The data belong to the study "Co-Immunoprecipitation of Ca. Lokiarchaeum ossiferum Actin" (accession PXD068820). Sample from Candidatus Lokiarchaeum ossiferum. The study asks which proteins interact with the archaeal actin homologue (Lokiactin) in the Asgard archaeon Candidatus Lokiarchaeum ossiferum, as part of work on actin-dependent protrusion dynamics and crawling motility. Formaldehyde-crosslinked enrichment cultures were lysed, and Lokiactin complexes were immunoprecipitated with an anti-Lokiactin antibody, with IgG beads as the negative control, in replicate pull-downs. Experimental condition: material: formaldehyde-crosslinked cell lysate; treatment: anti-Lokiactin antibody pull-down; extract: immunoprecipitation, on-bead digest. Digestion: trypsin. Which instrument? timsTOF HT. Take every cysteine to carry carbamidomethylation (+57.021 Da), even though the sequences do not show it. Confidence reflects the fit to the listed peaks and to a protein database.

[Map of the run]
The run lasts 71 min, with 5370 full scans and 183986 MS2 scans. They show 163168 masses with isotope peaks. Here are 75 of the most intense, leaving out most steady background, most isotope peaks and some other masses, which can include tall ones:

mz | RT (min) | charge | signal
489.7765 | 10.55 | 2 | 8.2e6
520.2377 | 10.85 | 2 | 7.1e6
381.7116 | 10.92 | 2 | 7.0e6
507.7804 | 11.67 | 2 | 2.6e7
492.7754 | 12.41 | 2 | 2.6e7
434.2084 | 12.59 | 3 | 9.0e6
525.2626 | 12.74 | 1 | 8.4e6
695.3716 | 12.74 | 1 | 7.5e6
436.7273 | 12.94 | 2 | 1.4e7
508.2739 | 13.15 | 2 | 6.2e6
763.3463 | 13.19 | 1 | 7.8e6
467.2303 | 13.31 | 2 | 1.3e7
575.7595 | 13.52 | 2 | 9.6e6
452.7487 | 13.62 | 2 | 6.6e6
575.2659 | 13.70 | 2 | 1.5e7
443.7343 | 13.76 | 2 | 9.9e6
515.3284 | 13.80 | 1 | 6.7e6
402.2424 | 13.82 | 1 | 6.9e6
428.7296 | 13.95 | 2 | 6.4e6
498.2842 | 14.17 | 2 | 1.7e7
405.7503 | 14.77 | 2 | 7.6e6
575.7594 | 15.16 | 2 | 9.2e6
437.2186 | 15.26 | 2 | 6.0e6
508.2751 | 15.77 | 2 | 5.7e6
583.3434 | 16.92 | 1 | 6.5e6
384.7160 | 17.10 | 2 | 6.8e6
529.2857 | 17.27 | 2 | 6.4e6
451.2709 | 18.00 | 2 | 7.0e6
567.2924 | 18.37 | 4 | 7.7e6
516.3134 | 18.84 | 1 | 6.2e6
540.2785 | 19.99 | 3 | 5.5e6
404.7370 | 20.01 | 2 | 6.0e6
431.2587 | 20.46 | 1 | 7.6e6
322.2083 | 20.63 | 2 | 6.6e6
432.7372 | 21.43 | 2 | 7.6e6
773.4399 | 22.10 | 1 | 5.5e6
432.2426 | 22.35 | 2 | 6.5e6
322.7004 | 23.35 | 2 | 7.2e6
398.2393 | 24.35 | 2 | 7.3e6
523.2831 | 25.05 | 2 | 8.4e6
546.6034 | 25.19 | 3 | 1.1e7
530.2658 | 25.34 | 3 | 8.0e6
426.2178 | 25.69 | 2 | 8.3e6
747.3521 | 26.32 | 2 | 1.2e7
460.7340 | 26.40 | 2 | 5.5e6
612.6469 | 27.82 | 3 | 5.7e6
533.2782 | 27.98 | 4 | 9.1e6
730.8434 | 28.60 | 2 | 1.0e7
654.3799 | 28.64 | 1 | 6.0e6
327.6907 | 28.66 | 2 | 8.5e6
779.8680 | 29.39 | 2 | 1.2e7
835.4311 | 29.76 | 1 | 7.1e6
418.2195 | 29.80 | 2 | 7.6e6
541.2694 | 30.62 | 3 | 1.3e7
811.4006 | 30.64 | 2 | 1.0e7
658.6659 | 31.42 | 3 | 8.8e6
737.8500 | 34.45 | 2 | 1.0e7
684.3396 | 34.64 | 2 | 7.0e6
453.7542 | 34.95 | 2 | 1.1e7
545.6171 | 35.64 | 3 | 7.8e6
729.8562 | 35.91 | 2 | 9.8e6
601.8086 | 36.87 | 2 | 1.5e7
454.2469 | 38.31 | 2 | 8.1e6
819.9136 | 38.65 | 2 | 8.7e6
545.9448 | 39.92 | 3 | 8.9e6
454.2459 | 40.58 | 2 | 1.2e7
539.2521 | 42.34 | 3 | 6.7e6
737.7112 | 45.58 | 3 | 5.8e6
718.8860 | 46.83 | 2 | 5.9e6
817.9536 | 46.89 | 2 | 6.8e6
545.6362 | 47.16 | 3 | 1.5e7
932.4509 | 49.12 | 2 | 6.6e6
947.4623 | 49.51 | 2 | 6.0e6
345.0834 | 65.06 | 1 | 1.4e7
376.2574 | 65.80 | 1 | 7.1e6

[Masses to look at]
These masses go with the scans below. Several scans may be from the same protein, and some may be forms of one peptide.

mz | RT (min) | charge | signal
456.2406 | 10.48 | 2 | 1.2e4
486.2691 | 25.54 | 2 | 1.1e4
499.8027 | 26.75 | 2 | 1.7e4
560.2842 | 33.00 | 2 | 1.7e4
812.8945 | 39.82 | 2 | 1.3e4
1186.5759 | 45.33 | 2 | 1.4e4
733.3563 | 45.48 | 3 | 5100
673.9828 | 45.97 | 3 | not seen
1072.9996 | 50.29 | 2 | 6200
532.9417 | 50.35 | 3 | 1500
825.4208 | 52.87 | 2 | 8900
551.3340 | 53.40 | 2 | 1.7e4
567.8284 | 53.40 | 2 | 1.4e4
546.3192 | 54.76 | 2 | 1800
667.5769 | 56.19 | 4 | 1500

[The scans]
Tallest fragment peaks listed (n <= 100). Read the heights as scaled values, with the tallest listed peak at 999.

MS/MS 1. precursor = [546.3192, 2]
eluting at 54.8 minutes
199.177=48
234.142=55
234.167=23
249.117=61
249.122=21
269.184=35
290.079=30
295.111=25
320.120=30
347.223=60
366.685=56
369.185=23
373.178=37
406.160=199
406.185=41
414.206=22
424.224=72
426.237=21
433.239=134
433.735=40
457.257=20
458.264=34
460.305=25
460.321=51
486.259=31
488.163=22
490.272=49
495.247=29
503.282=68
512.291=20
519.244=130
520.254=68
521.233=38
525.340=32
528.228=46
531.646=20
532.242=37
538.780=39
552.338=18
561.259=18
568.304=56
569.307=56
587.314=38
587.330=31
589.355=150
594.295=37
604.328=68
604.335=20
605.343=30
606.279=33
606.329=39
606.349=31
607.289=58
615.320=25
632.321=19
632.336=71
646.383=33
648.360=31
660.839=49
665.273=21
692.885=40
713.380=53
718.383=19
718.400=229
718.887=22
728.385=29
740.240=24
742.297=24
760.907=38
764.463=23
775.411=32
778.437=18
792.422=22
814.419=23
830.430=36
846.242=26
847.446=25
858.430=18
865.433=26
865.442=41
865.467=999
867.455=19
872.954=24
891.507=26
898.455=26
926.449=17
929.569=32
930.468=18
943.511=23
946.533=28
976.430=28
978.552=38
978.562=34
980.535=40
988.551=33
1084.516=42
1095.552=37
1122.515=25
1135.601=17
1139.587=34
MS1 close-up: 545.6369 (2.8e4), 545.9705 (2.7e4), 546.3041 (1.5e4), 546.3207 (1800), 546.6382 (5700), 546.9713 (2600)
Likeliest peptide: LIFEEILSK
Confidence in the match: 99%
Other possibilities: none
Assigned peaks:
| m/z | ion |
|---|---|
| 199.18 | a2 |
| 234.14 | y2 |
| 347.22 | y3 |
| 406.16 | FEE internal |
| 424.22 | y7-H2O++ |
| 433.24 | y7++ |
| 460.31 | y4 |
| 503.28 | b4 |
| 519.24 | IFEE internal |
| 589.36 | y5 |
| 604.34 | a5 |
| 632.34 | b5 |
| 718.40 | y6 |
| 847.45 | y7-H2O |
| 865.47 | y7 |
| 978.55 | y8 |

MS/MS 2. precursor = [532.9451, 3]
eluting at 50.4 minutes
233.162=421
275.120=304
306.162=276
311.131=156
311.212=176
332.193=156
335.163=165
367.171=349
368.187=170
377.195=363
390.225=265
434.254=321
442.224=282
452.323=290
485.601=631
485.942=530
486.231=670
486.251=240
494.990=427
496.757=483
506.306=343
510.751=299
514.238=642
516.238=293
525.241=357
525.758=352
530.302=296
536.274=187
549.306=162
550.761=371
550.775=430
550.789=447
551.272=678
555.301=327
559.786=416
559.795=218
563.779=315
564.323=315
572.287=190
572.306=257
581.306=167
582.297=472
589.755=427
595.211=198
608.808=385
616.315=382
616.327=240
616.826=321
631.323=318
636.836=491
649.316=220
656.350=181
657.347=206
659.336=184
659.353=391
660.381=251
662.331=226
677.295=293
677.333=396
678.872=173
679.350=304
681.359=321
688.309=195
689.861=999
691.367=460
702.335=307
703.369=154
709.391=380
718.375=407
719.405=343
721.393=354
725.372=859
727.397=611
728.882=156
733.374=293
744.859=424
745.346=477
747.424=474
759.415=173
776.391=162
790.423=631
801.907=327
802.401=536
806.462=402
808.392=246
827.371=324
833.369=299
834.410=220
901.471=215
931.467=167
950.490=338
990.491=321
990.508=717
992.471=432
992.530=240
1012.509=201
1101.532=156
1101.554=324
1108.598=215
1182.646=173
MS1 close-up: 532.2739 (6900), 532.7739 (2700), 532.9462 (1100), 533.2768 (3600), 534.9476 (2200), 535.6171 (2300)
Likeliest peptide: FAFLQAELENMRK
Confidence in the match: 99%
Other possibilities: none
Assigned peaks:
| m/z | ion |
|---|---|
| 434.25 | y3 |
| 550.78 | y9-H2O++ |
| 551.27 | y9-NH3++ |
| 559.79 | y9++ |
| 616.33 | y10++ |
| 616.83 | y10++ isotope |
| 659.34 | y5-H2O |
| 677.33 | y5 |
| 689.86 | y11++ |
| 725.37 | y12++ |
| 790.42 | y6 |
| 990.51 | y8 |
| 1101.53 | y9-NH3 |

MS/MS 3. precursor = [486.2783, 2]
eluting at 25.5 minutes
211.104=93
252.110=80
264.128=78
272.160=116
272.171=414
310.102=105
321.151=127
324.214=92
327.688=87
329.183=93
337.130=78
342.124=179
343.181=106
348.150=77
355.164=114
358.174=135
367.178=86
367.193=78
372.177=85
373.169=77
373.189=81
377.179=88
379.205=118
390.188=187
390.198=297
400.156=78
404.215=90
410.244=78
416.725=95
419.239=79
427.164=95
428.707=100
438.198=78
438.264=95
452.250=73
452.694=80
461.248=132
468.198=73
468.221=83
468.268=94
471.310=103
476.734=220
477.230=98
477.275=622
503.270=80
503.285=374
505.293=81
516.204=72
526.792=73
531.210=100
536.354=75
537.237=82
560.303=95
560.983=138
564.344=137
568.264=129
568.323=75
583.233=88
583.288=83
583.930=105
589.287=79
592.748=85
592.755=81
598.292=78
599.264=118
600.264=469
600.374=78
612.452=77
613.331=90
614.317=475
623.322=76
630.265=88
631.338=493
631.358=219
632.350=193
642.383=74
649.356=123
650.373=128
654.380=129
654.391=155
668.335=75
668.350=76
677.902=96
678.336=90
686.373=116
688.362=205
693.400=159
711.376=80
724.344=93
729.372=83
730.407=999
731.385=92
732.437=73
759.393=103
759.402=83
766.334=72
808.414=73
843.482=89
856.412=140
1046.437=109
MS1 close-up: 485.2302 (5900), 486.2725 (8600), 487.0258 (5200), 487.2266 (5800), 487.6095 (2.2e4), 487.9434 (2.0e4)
Likeliest peptide: QIVQIENK
Confidence in the match: 90%
Other possibilities: none
Assigned peaks:
| m/z | ion |
|---|---|
| 373.17 | y3-NH3 |
| 390.20 | y3 |
| 452.25 | b4-NH3 |
| 477.28 | parent-H2O++ |
| 503.29 | y4 |
| 564.34 | b5-H2O |
| 613.33 | y5-H2O |
| 614.32 | y5-NH3 |
| 631.34 | y5 |
| 693.40 | b6-H2O |
| 730.41 | y6 |
| 808.41 | b7-NH3 |
| 843.48 | y7 |

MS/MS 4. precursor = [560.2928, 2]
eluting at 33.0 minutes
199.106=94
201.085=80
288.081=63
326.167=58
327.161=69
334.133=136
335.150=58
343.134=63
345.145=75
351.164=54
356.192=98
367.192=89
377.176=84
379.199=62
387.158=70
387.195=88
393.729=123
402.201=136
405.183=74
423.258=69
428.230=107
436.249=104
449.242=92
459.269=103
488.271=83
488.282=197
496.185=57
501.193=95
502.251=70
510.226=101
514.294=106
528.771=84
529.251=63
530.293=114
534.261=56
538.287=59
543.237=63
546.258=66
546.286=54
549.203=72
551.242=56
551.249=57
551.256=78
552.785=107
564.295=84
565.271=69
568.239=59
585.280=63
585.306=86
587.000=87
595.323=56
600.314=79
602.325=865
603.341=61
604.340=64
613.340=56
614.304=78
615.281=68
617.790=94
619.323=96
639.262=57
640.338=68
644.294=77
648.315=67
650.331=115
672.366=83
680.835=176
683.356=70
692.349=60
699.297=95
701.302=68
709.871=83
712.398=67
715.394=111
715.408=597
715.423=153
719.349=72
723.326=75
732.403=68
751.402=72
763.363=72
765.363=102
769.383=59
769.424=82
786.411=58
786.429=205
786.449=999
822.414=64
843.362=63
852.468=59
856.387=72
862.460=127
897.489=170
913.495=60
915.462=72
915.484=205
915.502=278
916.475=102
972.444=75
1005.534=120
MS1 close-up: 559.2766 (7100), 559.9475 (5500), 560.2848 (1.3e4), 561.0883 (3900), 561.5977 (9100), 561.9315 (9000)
Likeliest peptide: GFEAINNNLK
Confidence in the match: 99%
Other possibilities: none
Assigned peaks:
| m/z | ion |
|---|---|
| 334.13 | b3 |
| 343.13 | NNN internal |
| 393.73 | y7++ |
| 405.18 | b4 |
| 449.24 | y8-H2O++ |
| 488.28 | y4 |
| 585.31 | y5-NH3 |
| 602.33 | y5 |
| 614.30 | b6-H2O |
| 615.28 | b6-NH3 |
| 715.41 | y6 |
| 769.42 | y7-NH3 |
| 786.45 | y7 |
| 843.36 | b8-NH3 |
| 897.49 | y8-H2O |
| 915.48 | y8 |

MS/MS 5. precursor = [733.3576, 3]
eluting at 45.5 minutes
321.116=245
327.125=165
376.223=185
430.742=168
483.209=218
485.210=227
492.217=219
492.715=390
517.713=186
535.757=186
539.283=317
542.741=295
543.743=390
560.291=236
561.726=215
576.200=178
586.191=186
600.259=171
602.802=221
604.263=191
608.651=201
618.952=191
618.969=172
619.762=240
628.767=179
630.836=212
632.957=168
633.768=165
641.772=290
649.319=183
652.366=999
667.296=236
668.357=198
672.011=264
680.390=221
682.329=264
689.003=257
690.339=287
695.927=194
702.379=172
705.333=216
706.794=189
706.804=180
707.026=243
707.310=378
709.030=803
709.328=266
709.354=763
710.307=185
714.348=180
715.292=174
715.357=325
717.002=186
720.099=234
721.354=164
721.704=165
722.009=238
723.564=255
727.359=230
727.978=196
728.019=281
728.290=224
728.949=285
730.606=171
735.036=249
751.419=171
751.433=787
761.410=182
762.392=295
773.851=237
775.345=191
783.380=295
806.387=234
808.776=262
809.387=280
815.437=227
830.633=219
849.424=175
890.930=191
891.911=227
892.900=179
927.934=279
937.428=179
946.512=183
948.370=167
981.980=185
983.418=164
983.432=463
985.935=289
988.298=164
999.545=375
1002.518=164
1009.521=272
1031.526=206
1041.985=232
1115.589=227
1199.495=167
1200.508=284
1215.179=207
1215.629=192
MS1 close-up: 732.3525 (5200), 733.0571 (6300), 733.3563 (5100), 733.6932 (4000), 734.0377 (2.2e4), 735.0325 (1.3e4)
Likeliest peptide: SFNHTGPNQTDTFVISSFAK
Confidence in the match: 90%
Other possibilities: none
Assigned peaks:
| m/z | ion |
|---|---|
| 376.22 | y7++ |
| 483.21 | b9-H2O++ |
| 492.22 | b9++ |
| 539.28 | y5 |
| 542.74 | b10++ |
| 600.26 | b11++ |
| 641.77 | b12-H2O++ |
| 652.37 | y6 |
| 727.36 | parent-H2O+++ |
| 751.43 | y7 |
| 773.85 | b14++ |
| 983.43 | b9 |
| 999.55 | y9 |
| 1199.50 | b11 |
| 1215.63 | y11 |

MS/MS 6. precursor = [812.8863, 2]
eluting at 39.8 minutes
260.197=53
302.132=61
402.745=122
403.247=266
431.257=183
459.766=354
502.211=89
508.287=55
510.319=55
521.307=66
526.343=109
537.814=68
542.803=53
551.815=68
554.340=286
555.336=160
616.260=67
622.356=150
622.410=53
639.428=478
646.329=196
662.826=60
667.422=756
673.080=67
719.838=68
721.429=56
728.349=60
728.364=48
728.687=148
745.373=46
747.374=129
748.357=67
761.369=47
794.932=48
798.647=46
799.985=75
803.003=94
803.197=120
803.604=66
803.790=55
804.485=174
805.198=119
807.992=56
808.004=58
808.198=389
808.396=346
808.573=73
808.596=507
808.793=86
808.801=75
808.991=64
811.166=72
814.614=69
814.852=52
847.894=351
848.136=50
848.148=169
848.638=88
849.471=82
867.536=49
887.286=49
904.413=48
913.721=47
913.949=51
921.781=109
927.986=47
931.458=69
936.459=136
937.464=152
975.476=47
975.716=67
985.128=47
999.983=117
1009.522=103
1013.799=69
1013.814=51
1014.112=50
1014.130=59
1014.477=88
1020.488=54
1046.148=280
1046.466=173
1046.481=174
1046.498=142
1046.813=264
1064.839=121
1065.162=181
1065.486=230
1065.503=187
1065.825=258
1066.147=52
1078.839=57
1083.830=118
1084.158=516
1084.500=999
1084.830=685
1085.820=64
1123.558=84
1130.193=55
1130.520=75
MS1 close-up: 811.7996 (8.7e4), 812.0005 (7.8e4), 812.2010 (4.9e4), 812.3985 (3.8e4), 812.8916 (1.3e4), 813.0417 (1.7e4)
Likeliest peptide: SVDAENCQVTNFIK
Confidence in the match: 90%
Other possibilities: none
Assigned peaks:
| m/z | ion |
|---|---|
| 260.20 | y2 |
| 302.13 | b3 |
| 502.21 | b5 |
| 521.31 | y4 |
| 616.26 | b6 |
| 622.36 | y5 |
| 719.84 | y12++ |
| 721.43 | y6 |
| 849.47 | y7 |
| 1009.52 | y8 |
| 1123.56 | y9 |

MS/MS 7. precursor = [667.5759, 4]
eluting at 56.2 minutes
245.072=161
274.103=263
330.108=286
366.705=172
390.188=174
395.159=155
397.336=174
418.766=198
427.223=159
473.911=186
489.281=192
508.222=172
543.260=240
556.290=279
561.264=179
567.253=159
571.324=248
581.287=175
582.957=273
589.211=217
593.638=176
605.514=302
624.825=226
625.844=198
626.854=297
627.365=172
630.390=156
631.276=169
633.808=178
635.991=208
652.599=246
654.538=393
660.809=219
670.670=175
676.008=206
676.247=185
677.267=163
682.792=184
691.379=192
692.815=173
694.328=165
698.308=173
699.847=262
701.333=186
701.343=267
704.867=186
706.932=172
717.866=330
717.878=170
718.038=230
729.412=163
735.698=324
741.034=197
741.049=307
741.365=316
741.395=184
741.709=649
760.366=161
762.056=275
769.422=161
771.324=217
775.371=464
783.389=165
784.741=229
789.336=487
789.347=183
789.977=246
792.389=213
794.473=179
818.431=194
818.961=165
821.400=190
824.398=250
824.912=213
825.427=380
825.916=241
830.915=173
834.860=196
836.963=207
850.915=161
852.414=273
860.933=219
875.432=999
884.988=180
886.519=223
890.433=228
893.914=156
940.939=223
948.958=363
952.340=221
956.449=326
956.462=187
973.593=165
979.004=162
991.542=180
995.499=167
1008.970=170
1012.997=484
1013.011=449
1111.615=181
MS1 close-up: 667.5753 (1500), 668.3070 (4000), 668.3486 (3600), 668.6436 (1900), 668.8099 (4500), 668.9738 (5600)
Likeliest peptide: EMSVPVIYTVFSNTHHYFDRPK
Confidence in the match: 55%
Other possibilities: none of these, 45%
Assigned peaks:
| m/z | ion |
|---|---|
| 330.11 | b3-H2O |
| 692.82 | y11-NH3++ |
| 701.33 | y11++ |
| 741.05 | y18+++ |
| 824.40 | y13++ |
| 825.43 | y6 |
| 956.46 | y15++ |
| 1013.00 | y16++ |

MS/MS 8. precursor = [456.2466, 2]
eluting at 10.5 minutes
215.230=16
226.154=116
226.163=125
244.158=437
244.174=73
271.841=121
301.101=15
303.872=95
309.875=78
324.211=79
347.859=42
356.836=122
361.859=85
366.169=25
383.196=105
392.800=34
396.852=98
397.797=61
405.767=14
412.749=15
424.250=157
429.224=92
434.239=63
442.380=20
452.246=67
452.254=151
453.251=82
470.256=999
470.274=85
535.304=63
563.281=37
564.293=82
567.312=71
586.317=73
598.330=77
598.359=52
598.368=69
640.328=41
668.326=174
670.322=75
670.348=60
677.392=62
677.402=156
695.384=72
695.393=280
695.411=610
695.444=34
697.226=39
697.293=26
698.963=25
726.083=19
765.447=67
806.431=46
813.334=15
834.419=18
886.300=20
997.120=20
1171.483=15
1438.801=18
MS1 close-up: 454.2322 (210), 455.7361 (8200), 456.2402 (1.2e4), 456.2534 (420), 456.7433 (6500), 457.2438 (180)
Likeliest peptide: SEPKPEPK
Confidence in the match: 90%
Other possibilities: none
Assigned peaks:
| m/z | ion |
|---|---|
| 226.15 | y2-H2O |
| 383.20 | b7++ |
| 452.25 | y4-H2O |
| 470.26 | y4 |
| 598.36 | y5 |
| 640.33 | a6 |
| 668.33 | b6 |
| 677.40 | y6-H2O |
| 695.41 | y6 |

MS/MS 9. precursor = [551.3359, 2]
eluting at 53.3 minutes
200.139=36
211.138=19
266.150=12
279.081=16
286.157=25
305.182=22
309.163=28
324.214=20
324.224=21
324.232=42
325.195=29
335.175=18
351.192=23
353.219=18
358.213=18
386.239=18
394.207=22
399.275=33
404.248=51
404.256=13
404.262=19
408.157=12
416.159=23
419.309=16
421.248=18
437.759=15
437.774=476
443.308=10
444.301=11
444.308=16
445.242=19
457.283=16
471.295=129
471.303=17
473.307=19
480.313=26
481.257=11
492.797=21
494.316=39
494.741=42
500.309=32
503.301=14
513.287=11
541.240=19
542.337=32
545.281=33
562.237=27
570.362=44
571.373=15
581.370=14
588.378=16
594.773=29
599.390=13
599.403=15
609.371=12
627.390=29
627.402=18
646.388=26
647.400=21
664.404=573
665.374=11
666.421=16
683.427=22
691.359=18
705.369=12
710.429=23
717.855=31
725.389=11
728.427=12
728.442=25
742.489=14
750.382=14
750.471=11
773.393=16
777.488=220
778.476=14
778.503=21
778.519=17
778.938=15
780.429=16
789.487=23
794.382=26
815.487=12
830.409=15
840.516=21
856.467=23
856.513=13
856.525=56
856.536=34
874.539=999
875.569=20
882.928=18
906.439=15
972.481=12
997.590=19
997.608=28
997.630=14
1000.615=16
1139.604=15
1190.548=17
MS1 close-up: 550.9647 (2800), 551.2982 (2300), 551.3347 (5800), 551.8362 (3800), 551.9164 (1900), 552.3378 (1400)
Likeliest peptide: NLPILFVGTK
Confidence in the match: 99%
Other possibilities: none
Assigned peaks:
| m/z | ion |
|---|---|
| 200.14 | a2 |
| 305.18 | y3 |
| 386.24 | y4-H2O |
| 404.25 | y4 |
| 421.25 | b4-NH3 |
| 437.77 | y8++ |
| 471.30 | PILF internal |
| 494.32 | y9++ |
| 542.34 | parent-H2O++ |
| 570.36 | PILFV internal |
| 627.39 | PILFVG internal |
| 646.39 | y6-H2O |
| 664.40 | y6 |
| 777.49 | y7 |
| 856.53 | y8-H2O |
| 874.54 | y8 |

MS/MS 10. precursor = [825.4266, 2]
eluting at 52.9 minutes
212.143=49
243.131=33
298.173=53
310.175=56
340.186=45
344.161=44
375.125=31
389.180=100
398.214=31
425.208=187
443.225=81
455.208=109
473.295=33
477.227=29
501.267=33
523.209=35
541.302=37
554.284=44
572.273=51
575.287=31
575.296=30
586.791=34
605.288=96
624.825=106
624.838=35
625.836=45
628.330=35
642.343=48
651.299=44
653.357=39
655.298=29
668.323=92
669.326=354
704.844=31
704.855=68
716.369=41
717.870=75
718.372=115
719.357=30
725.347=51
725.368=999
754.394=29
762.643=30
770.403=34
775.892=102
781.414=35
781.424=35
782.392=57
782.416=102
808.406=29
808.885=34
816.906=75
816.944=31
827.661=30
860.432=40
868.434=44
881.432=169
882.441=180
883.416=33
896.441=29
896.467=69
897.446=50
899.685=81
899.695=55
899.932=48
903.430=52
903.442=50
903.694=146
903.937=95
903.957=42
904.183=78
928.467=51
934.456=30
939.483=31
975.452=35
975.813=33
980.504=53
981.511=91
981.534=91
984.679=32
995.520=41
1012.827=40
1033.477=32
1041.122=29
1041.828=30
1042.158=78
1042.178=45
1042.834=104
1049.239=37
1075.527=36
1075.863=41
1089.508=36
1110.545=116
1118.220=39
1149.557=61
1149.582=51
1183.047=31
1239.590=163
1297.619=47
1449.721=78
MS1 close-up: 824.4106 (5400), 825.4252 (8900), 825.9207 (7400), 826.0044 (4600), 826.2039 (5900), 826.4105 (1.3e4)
Likeliest peptide: VTPIEDVNIPFDYK
Confidence in the match: 99%
Other possibilities: none
Assigned peaks:
| m/z | ion |
|---|---|
| 298.17 | b3 |
| 310.18 | y2 |
| 340.19 | PIE internal |
| 425.21 | y3 |
| 554.28 | PIEDV internal |
| 572.27 | y4 |
| 668.32 | y11-NH3++ |
| 669.33 | y5 |
| 716.37 | y12-H2O++ |
| 725.37 | y12++ |
| 754.39 | b7 |
| 775.89 | y13++ |
| 782.42 | y6 |
| 816.91 | parent-NH3++ |
| 868.43 | b8 |
| 896.44 | y7 |
| 981.53 | b9 |
| 995.52 | y8 |
| 1110.55 | y9 |
| 1239.59 | y10 |
| 1449.72 | y12 |

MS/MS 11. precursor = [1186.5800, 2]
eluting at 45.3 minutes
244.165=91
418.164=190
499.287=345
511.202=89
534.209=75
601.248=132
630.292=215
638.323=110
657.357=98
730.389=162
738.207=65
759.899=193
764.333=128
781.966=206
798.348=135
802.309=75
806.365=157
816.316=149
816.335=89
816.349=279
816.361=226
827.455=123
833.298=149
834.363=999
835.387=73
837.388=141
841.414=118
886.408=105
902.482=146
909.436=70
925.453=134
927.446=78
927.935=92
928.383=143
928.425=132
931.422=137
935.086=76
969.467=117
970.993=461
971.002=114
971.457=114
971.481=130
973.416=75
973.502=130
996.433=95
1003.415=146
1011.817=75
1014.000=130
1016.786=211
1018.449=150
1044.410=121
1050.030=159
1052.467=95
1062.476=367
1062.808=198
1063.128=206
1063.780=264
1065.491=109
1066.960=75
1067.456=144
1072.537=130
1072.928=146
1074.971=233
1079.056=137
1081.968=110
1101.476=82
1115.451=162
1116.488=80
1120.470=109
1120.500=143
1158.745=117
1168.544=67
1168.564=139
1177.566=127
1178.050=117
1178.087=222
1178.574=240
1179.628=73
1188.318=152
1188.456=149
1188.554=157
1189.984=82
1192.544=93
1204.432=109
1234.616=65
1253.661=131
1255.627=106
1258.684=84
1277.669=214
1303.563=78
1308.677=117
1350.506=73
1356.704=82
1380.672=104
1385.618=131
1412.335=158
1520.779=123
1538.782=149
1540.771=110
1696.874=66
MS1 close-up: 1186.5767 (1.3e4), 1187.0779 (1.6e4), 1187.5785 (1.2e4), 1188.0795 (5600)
Likeliest peptide: SEGSAPFSAPSTPSPAPFSAPSAPK
Confidence in the match: 90%
Other possibilities: none
Assigned peaks:
| m/z | ion |
|---|---|
| 244.17 | y2 |
| 499.29 | y5 |
| 657.36 | y7 |
| 806.37 | a9 |
| 816.35 | b9-H2O |
| 834.36 | b9 |
| 931.42 | b10 |
| 970.99 | y20++ |
| 1018.45 | b11 |
| 1050.03 | y22++ |
| 1101.48 | b12-H2O |
| 1177.57 | parent-H2O++ |
| 1178.05 | parent-NH3++ |
| 1253.66 | y13 |
| 1303.56 | b14 |
| 1520.78 | y16-H2O |
| 1538.78 | y16 |
| 1696.87 | y18 |

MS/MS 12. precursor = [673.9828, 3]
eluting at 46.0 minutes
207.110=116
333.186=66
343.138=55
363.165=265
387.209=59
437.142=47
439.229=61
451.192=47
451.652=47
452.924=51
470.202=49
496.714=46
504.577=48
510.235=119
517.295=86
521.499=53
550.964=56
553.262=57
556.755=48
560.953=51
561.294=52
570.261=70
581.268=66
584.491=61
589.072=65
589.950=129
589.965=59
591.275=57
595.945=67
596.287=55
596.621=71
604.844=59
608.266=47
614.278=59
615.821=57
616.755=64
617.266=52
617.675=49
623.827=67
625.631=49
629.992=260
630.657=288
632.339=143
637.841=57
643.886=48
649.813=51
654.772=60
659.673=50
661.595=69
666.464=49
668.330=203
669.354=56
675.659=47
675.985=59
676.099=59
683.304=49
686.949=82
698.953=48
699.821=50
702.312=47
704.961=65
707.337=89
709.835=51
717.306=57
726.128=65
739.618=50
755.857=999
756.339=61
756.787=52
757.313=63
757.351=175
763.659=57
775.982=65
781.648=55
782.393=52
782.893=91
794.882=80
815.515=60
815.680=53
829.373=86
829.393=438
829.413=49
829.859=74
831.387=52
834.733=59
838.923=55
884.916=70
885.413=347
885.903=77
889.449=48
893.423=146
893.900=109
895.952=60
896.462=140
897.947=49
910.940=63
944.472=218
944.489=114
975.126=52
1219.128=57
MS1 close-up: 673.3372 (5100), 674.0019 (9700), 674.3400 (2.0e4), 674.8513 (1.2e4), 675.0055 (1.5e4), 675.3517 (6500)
Likeliest peptide: SFQFPDICHNVNVEGTR
Confidence in the match: 90%
Other possibilities: none
Assigned peaks:
| m/z | ion |
|---|---|
| 207.11 | a2 |
| 333.19 | y3 |
| 363.17 | b3 |
| 510.24 | b4 |
| 553.26 | y14+++ |
| 561.29 | y5 |
| 649.81 | y11++ |
| 707.34 | y12++ |
| 755.86 | y13++ |
| 829.39 | y14++ |
| 884.92 | y15-NH3++ |
| 893.42 | y15++ |

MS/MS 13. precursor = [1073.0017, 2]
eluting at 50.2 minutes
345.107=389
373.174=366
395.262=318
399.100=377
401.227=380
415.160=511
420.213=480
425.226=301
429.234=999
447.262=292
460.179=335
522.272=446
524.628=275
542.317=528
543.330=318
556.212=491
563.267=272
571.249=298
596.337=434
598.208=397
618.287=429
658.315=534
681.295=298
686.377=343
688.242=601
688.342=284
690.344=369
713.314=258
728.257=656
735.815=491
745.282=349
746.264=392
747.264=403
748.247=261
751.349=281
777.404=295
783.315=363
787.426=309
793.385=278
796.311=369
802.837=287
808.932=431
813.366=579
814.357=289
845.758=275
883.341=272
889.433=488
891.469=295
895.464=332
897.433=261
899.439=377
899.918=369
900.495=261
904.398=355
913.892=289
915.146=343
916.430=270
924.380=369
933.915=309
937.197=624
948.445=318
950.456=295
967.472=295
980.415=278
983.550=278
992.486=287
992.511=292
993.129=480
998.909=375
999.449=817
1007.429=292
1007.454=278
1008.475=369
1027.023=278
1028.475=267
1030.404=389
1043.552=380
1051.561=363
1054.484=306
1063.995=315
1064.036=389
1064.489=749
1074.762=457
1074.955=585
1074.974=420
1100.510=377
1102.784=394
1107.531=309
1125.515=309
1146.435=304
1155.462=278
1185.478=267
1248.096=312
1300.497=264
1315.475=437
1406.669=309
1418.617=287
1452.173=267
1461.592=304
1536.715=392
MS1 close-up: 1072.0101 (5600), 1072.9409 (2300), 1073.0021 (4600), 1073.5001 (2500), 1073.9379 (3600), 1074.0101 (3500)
Likeliest peptide: DTVIISGTLTNFCCDTTAR
Confidence in the match: 60%
Other possibilities: none of these, 40%
Assigned peaks:
| m/z | ion |
|---|---|
| 429.23 | b4 |
| 542.32 | b5 |
| 686.38 | b7 |
| 787.43 | b8 |
| 883.34 | y7 |
| 900.50 | b9 |
| 983.55 | b10-H2O |
| 1030.40 | y8 |
| 1064.00 | parent-H2O++ |
| 1064.49 | parent-NH3++ |

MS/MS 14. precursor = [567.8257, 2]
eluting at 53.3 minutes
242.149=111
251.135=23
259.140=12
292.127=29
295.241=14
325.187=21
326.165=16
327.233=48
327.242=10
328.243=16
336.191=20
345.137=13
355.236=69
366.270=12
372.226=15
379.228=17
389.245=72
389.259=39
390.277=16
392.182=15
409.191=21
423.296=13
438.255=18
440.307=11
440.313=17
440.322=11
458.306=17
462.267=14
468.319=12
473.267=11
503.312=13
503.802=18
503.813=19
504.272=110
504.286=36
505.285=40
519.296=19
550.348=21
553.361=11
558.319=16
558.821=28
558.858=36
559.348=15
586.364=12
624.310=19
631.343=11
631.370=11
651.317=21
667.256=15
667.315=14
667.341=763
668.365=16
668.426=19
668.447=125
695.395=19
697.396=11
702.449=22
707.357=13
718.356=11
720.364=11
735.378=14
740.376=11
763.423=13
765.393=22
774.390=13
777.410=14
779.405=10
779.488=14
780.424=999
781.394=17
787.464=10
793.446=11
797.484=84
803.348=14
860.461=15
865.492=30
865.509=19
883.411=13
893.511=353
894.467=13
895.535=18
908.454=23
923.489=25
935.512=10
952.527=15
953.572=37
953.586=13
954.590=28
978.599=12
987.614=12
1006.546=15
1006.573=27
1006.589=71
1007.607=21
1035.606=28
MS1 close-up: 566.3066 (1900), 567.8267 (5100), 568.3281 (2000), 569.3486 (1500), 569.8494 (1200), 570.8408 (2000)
Likeliest peptide: GALLLYDLTR
Confidence in the match: 99%
Other possibilities: none
Assigned peaks:
| m/z | ion |
|---|---|
| 242.15 | b3 |
| 259.14 | y2-NH3 |
| 355.24 | b4 |
| 372.23 | y3-NH3 |
| 389.25 | y3 |
| 392.18 | LYD internal |
| 438.26 | y7-H2O++ |
| 440.32 | a5 |
| 468.32 | b5 |
| 503.80 | y8++ |
| 504.27 | y4 |
| 558.82 | parent-H2O++ |
| 631.37 | b6 |
| 667.34 | y5 |
| 780.42 | y6 |
| 893.51 | y7 |
| 1006.59 | y8 |

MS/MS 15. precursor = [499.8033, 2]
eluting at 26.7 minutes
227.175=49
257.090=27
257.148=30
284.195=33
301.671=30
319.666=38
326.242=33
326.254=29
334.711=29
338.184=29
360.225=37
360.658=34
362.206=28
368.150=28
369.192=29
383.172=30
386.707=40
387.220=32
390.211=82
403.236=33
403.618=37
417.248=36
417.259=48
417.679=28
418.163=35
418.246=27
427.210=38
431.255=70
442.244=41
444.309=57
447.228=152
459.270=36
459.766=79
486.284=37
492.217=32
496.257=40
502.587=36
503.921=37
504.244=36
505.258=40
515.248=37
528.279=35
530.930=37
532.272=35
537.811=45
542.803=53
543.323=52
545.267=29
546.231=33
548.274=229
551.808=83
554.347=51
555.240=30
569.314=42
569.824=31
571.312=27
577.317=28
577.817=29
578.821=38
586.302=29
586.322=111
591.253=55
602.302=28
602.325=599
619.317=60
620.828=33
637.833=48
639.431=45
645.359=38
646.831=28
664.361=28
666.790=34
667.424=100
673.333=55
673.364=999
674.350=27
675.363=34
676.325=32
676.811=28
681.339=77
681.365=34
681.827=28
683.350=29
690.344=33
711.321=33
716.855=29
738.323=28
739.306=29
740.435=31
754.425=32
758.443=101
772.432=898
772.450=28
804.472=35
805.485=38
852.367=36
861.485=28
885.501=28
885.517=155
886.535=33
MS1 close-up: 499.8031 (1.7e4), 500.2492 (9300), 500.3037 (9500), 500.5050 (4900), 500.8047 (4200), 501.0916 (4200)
Likeliest peptide: ILVAGQGGVGK
Confidence in the match: 99%
Other possibilities: none
Assigned peaks:
| m/z | ion |
|---|---|
| 227.18 | b2 |
| 284.20 | LVA internal |
| 301.67 | y7++ |
| 326.24 | b3 |
| 360.23 | y4 |
| 417.25 | y5 |
| 528.28 | y6-NH3 |
| 602.33 | y7 |
| 673.36 | y8 |
| 772.43 | y9 |
| 885.52 | y10 |

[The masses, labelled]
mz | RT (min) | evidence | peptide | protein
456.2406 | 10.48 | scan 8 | SEPKPEPK | Protein GrpE (A0ABY6HZ34)
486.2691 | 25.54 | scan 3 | QIVQIENK | GDP-mannose 4,6-dehydratase (A0ABY6HX93)
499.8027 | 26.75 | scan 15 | ILVAGQGGVGK | GTP-binding protein (A0ABY6HUZ5)
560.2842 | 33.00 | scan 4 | GFEAINNNLK | Protein GrpE (A0ABY6HZ34)
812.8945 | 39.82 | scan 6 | SVDAENCQVTNFIK | Protein GrpE (A0ABY6HZ34)
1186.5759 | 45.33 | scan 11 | SEGSAPFSAPSTPSPAPFSAPSAPK | GTP-binding protein (A0ABY6HUZ5)
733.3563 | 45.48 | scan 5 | SFNHTGPNQTDTFVISSFAK | GDP-mannose 4,6-dehydratase (A0ABY6HX93)
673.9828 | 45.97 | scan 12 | SFQFPDICHNVNVEGTR | GDP-mannose 4,6-dehydratase (A0ABY6HX93)
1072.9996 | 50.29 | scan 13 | DTVIISGTLTNFCCDTTAR (uncertain) | Peroxyureidoacrylate/ureidoacrylate amidohydrolase RutB (A0ABY6HL59), if the peptide is right
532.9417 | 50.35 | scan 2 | FAFLQAELENMRK | Protein GrpE (A0ABY6HZ34)
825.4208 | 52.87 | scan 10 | VTPIEDVNIPFDYK | Protein GrpE (A0ABY6HZ34)
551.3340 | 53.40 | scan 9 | NLPILFVGTK | GTP-binding protein (A0ABY6HUZ5)
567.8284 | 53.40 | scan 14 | GALLLYDLTR | GTP-binding protein (A0ABY6HUZ5)
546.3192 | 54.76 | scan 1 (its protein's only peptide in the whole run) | LIFEEILSK | Tetratricopeptide repeat protein (A0ABY6HQH8) (rests on one peptide)
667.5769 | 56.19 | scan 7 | EMSVPVIYTVFSNTHHYFDRPK (uncertain) | Peroxyureidoacrylate/ureidoacrylate amidohydrolase RutB (A0ABY6HL59), if the peptide is right

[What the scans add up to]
- Scans 2, 4, 6, 8 and 10: 5 peptides of Protein GrpE (NEF87_004109, A0ABY6HZ34). These scans cover residues 93-105, 146-169, 177-190 and 240-247 of its 278 residues.
- Scans 3, 5 and 12: 3 peptides of GDP-mannose 4,6-dehydratase (NEF87_004320, A0ABY6HX93). These scans cover residues 78-94 and 166-193 of its 314 residues.
- Scans 9, 11, 14 and 15: 4 peptides of GTP-binding protein (NEF87_003621, A0ABY6HUZ5). These scans cover residues 10-20, 88-97, 117-126 and 261-285 of its 417 residues.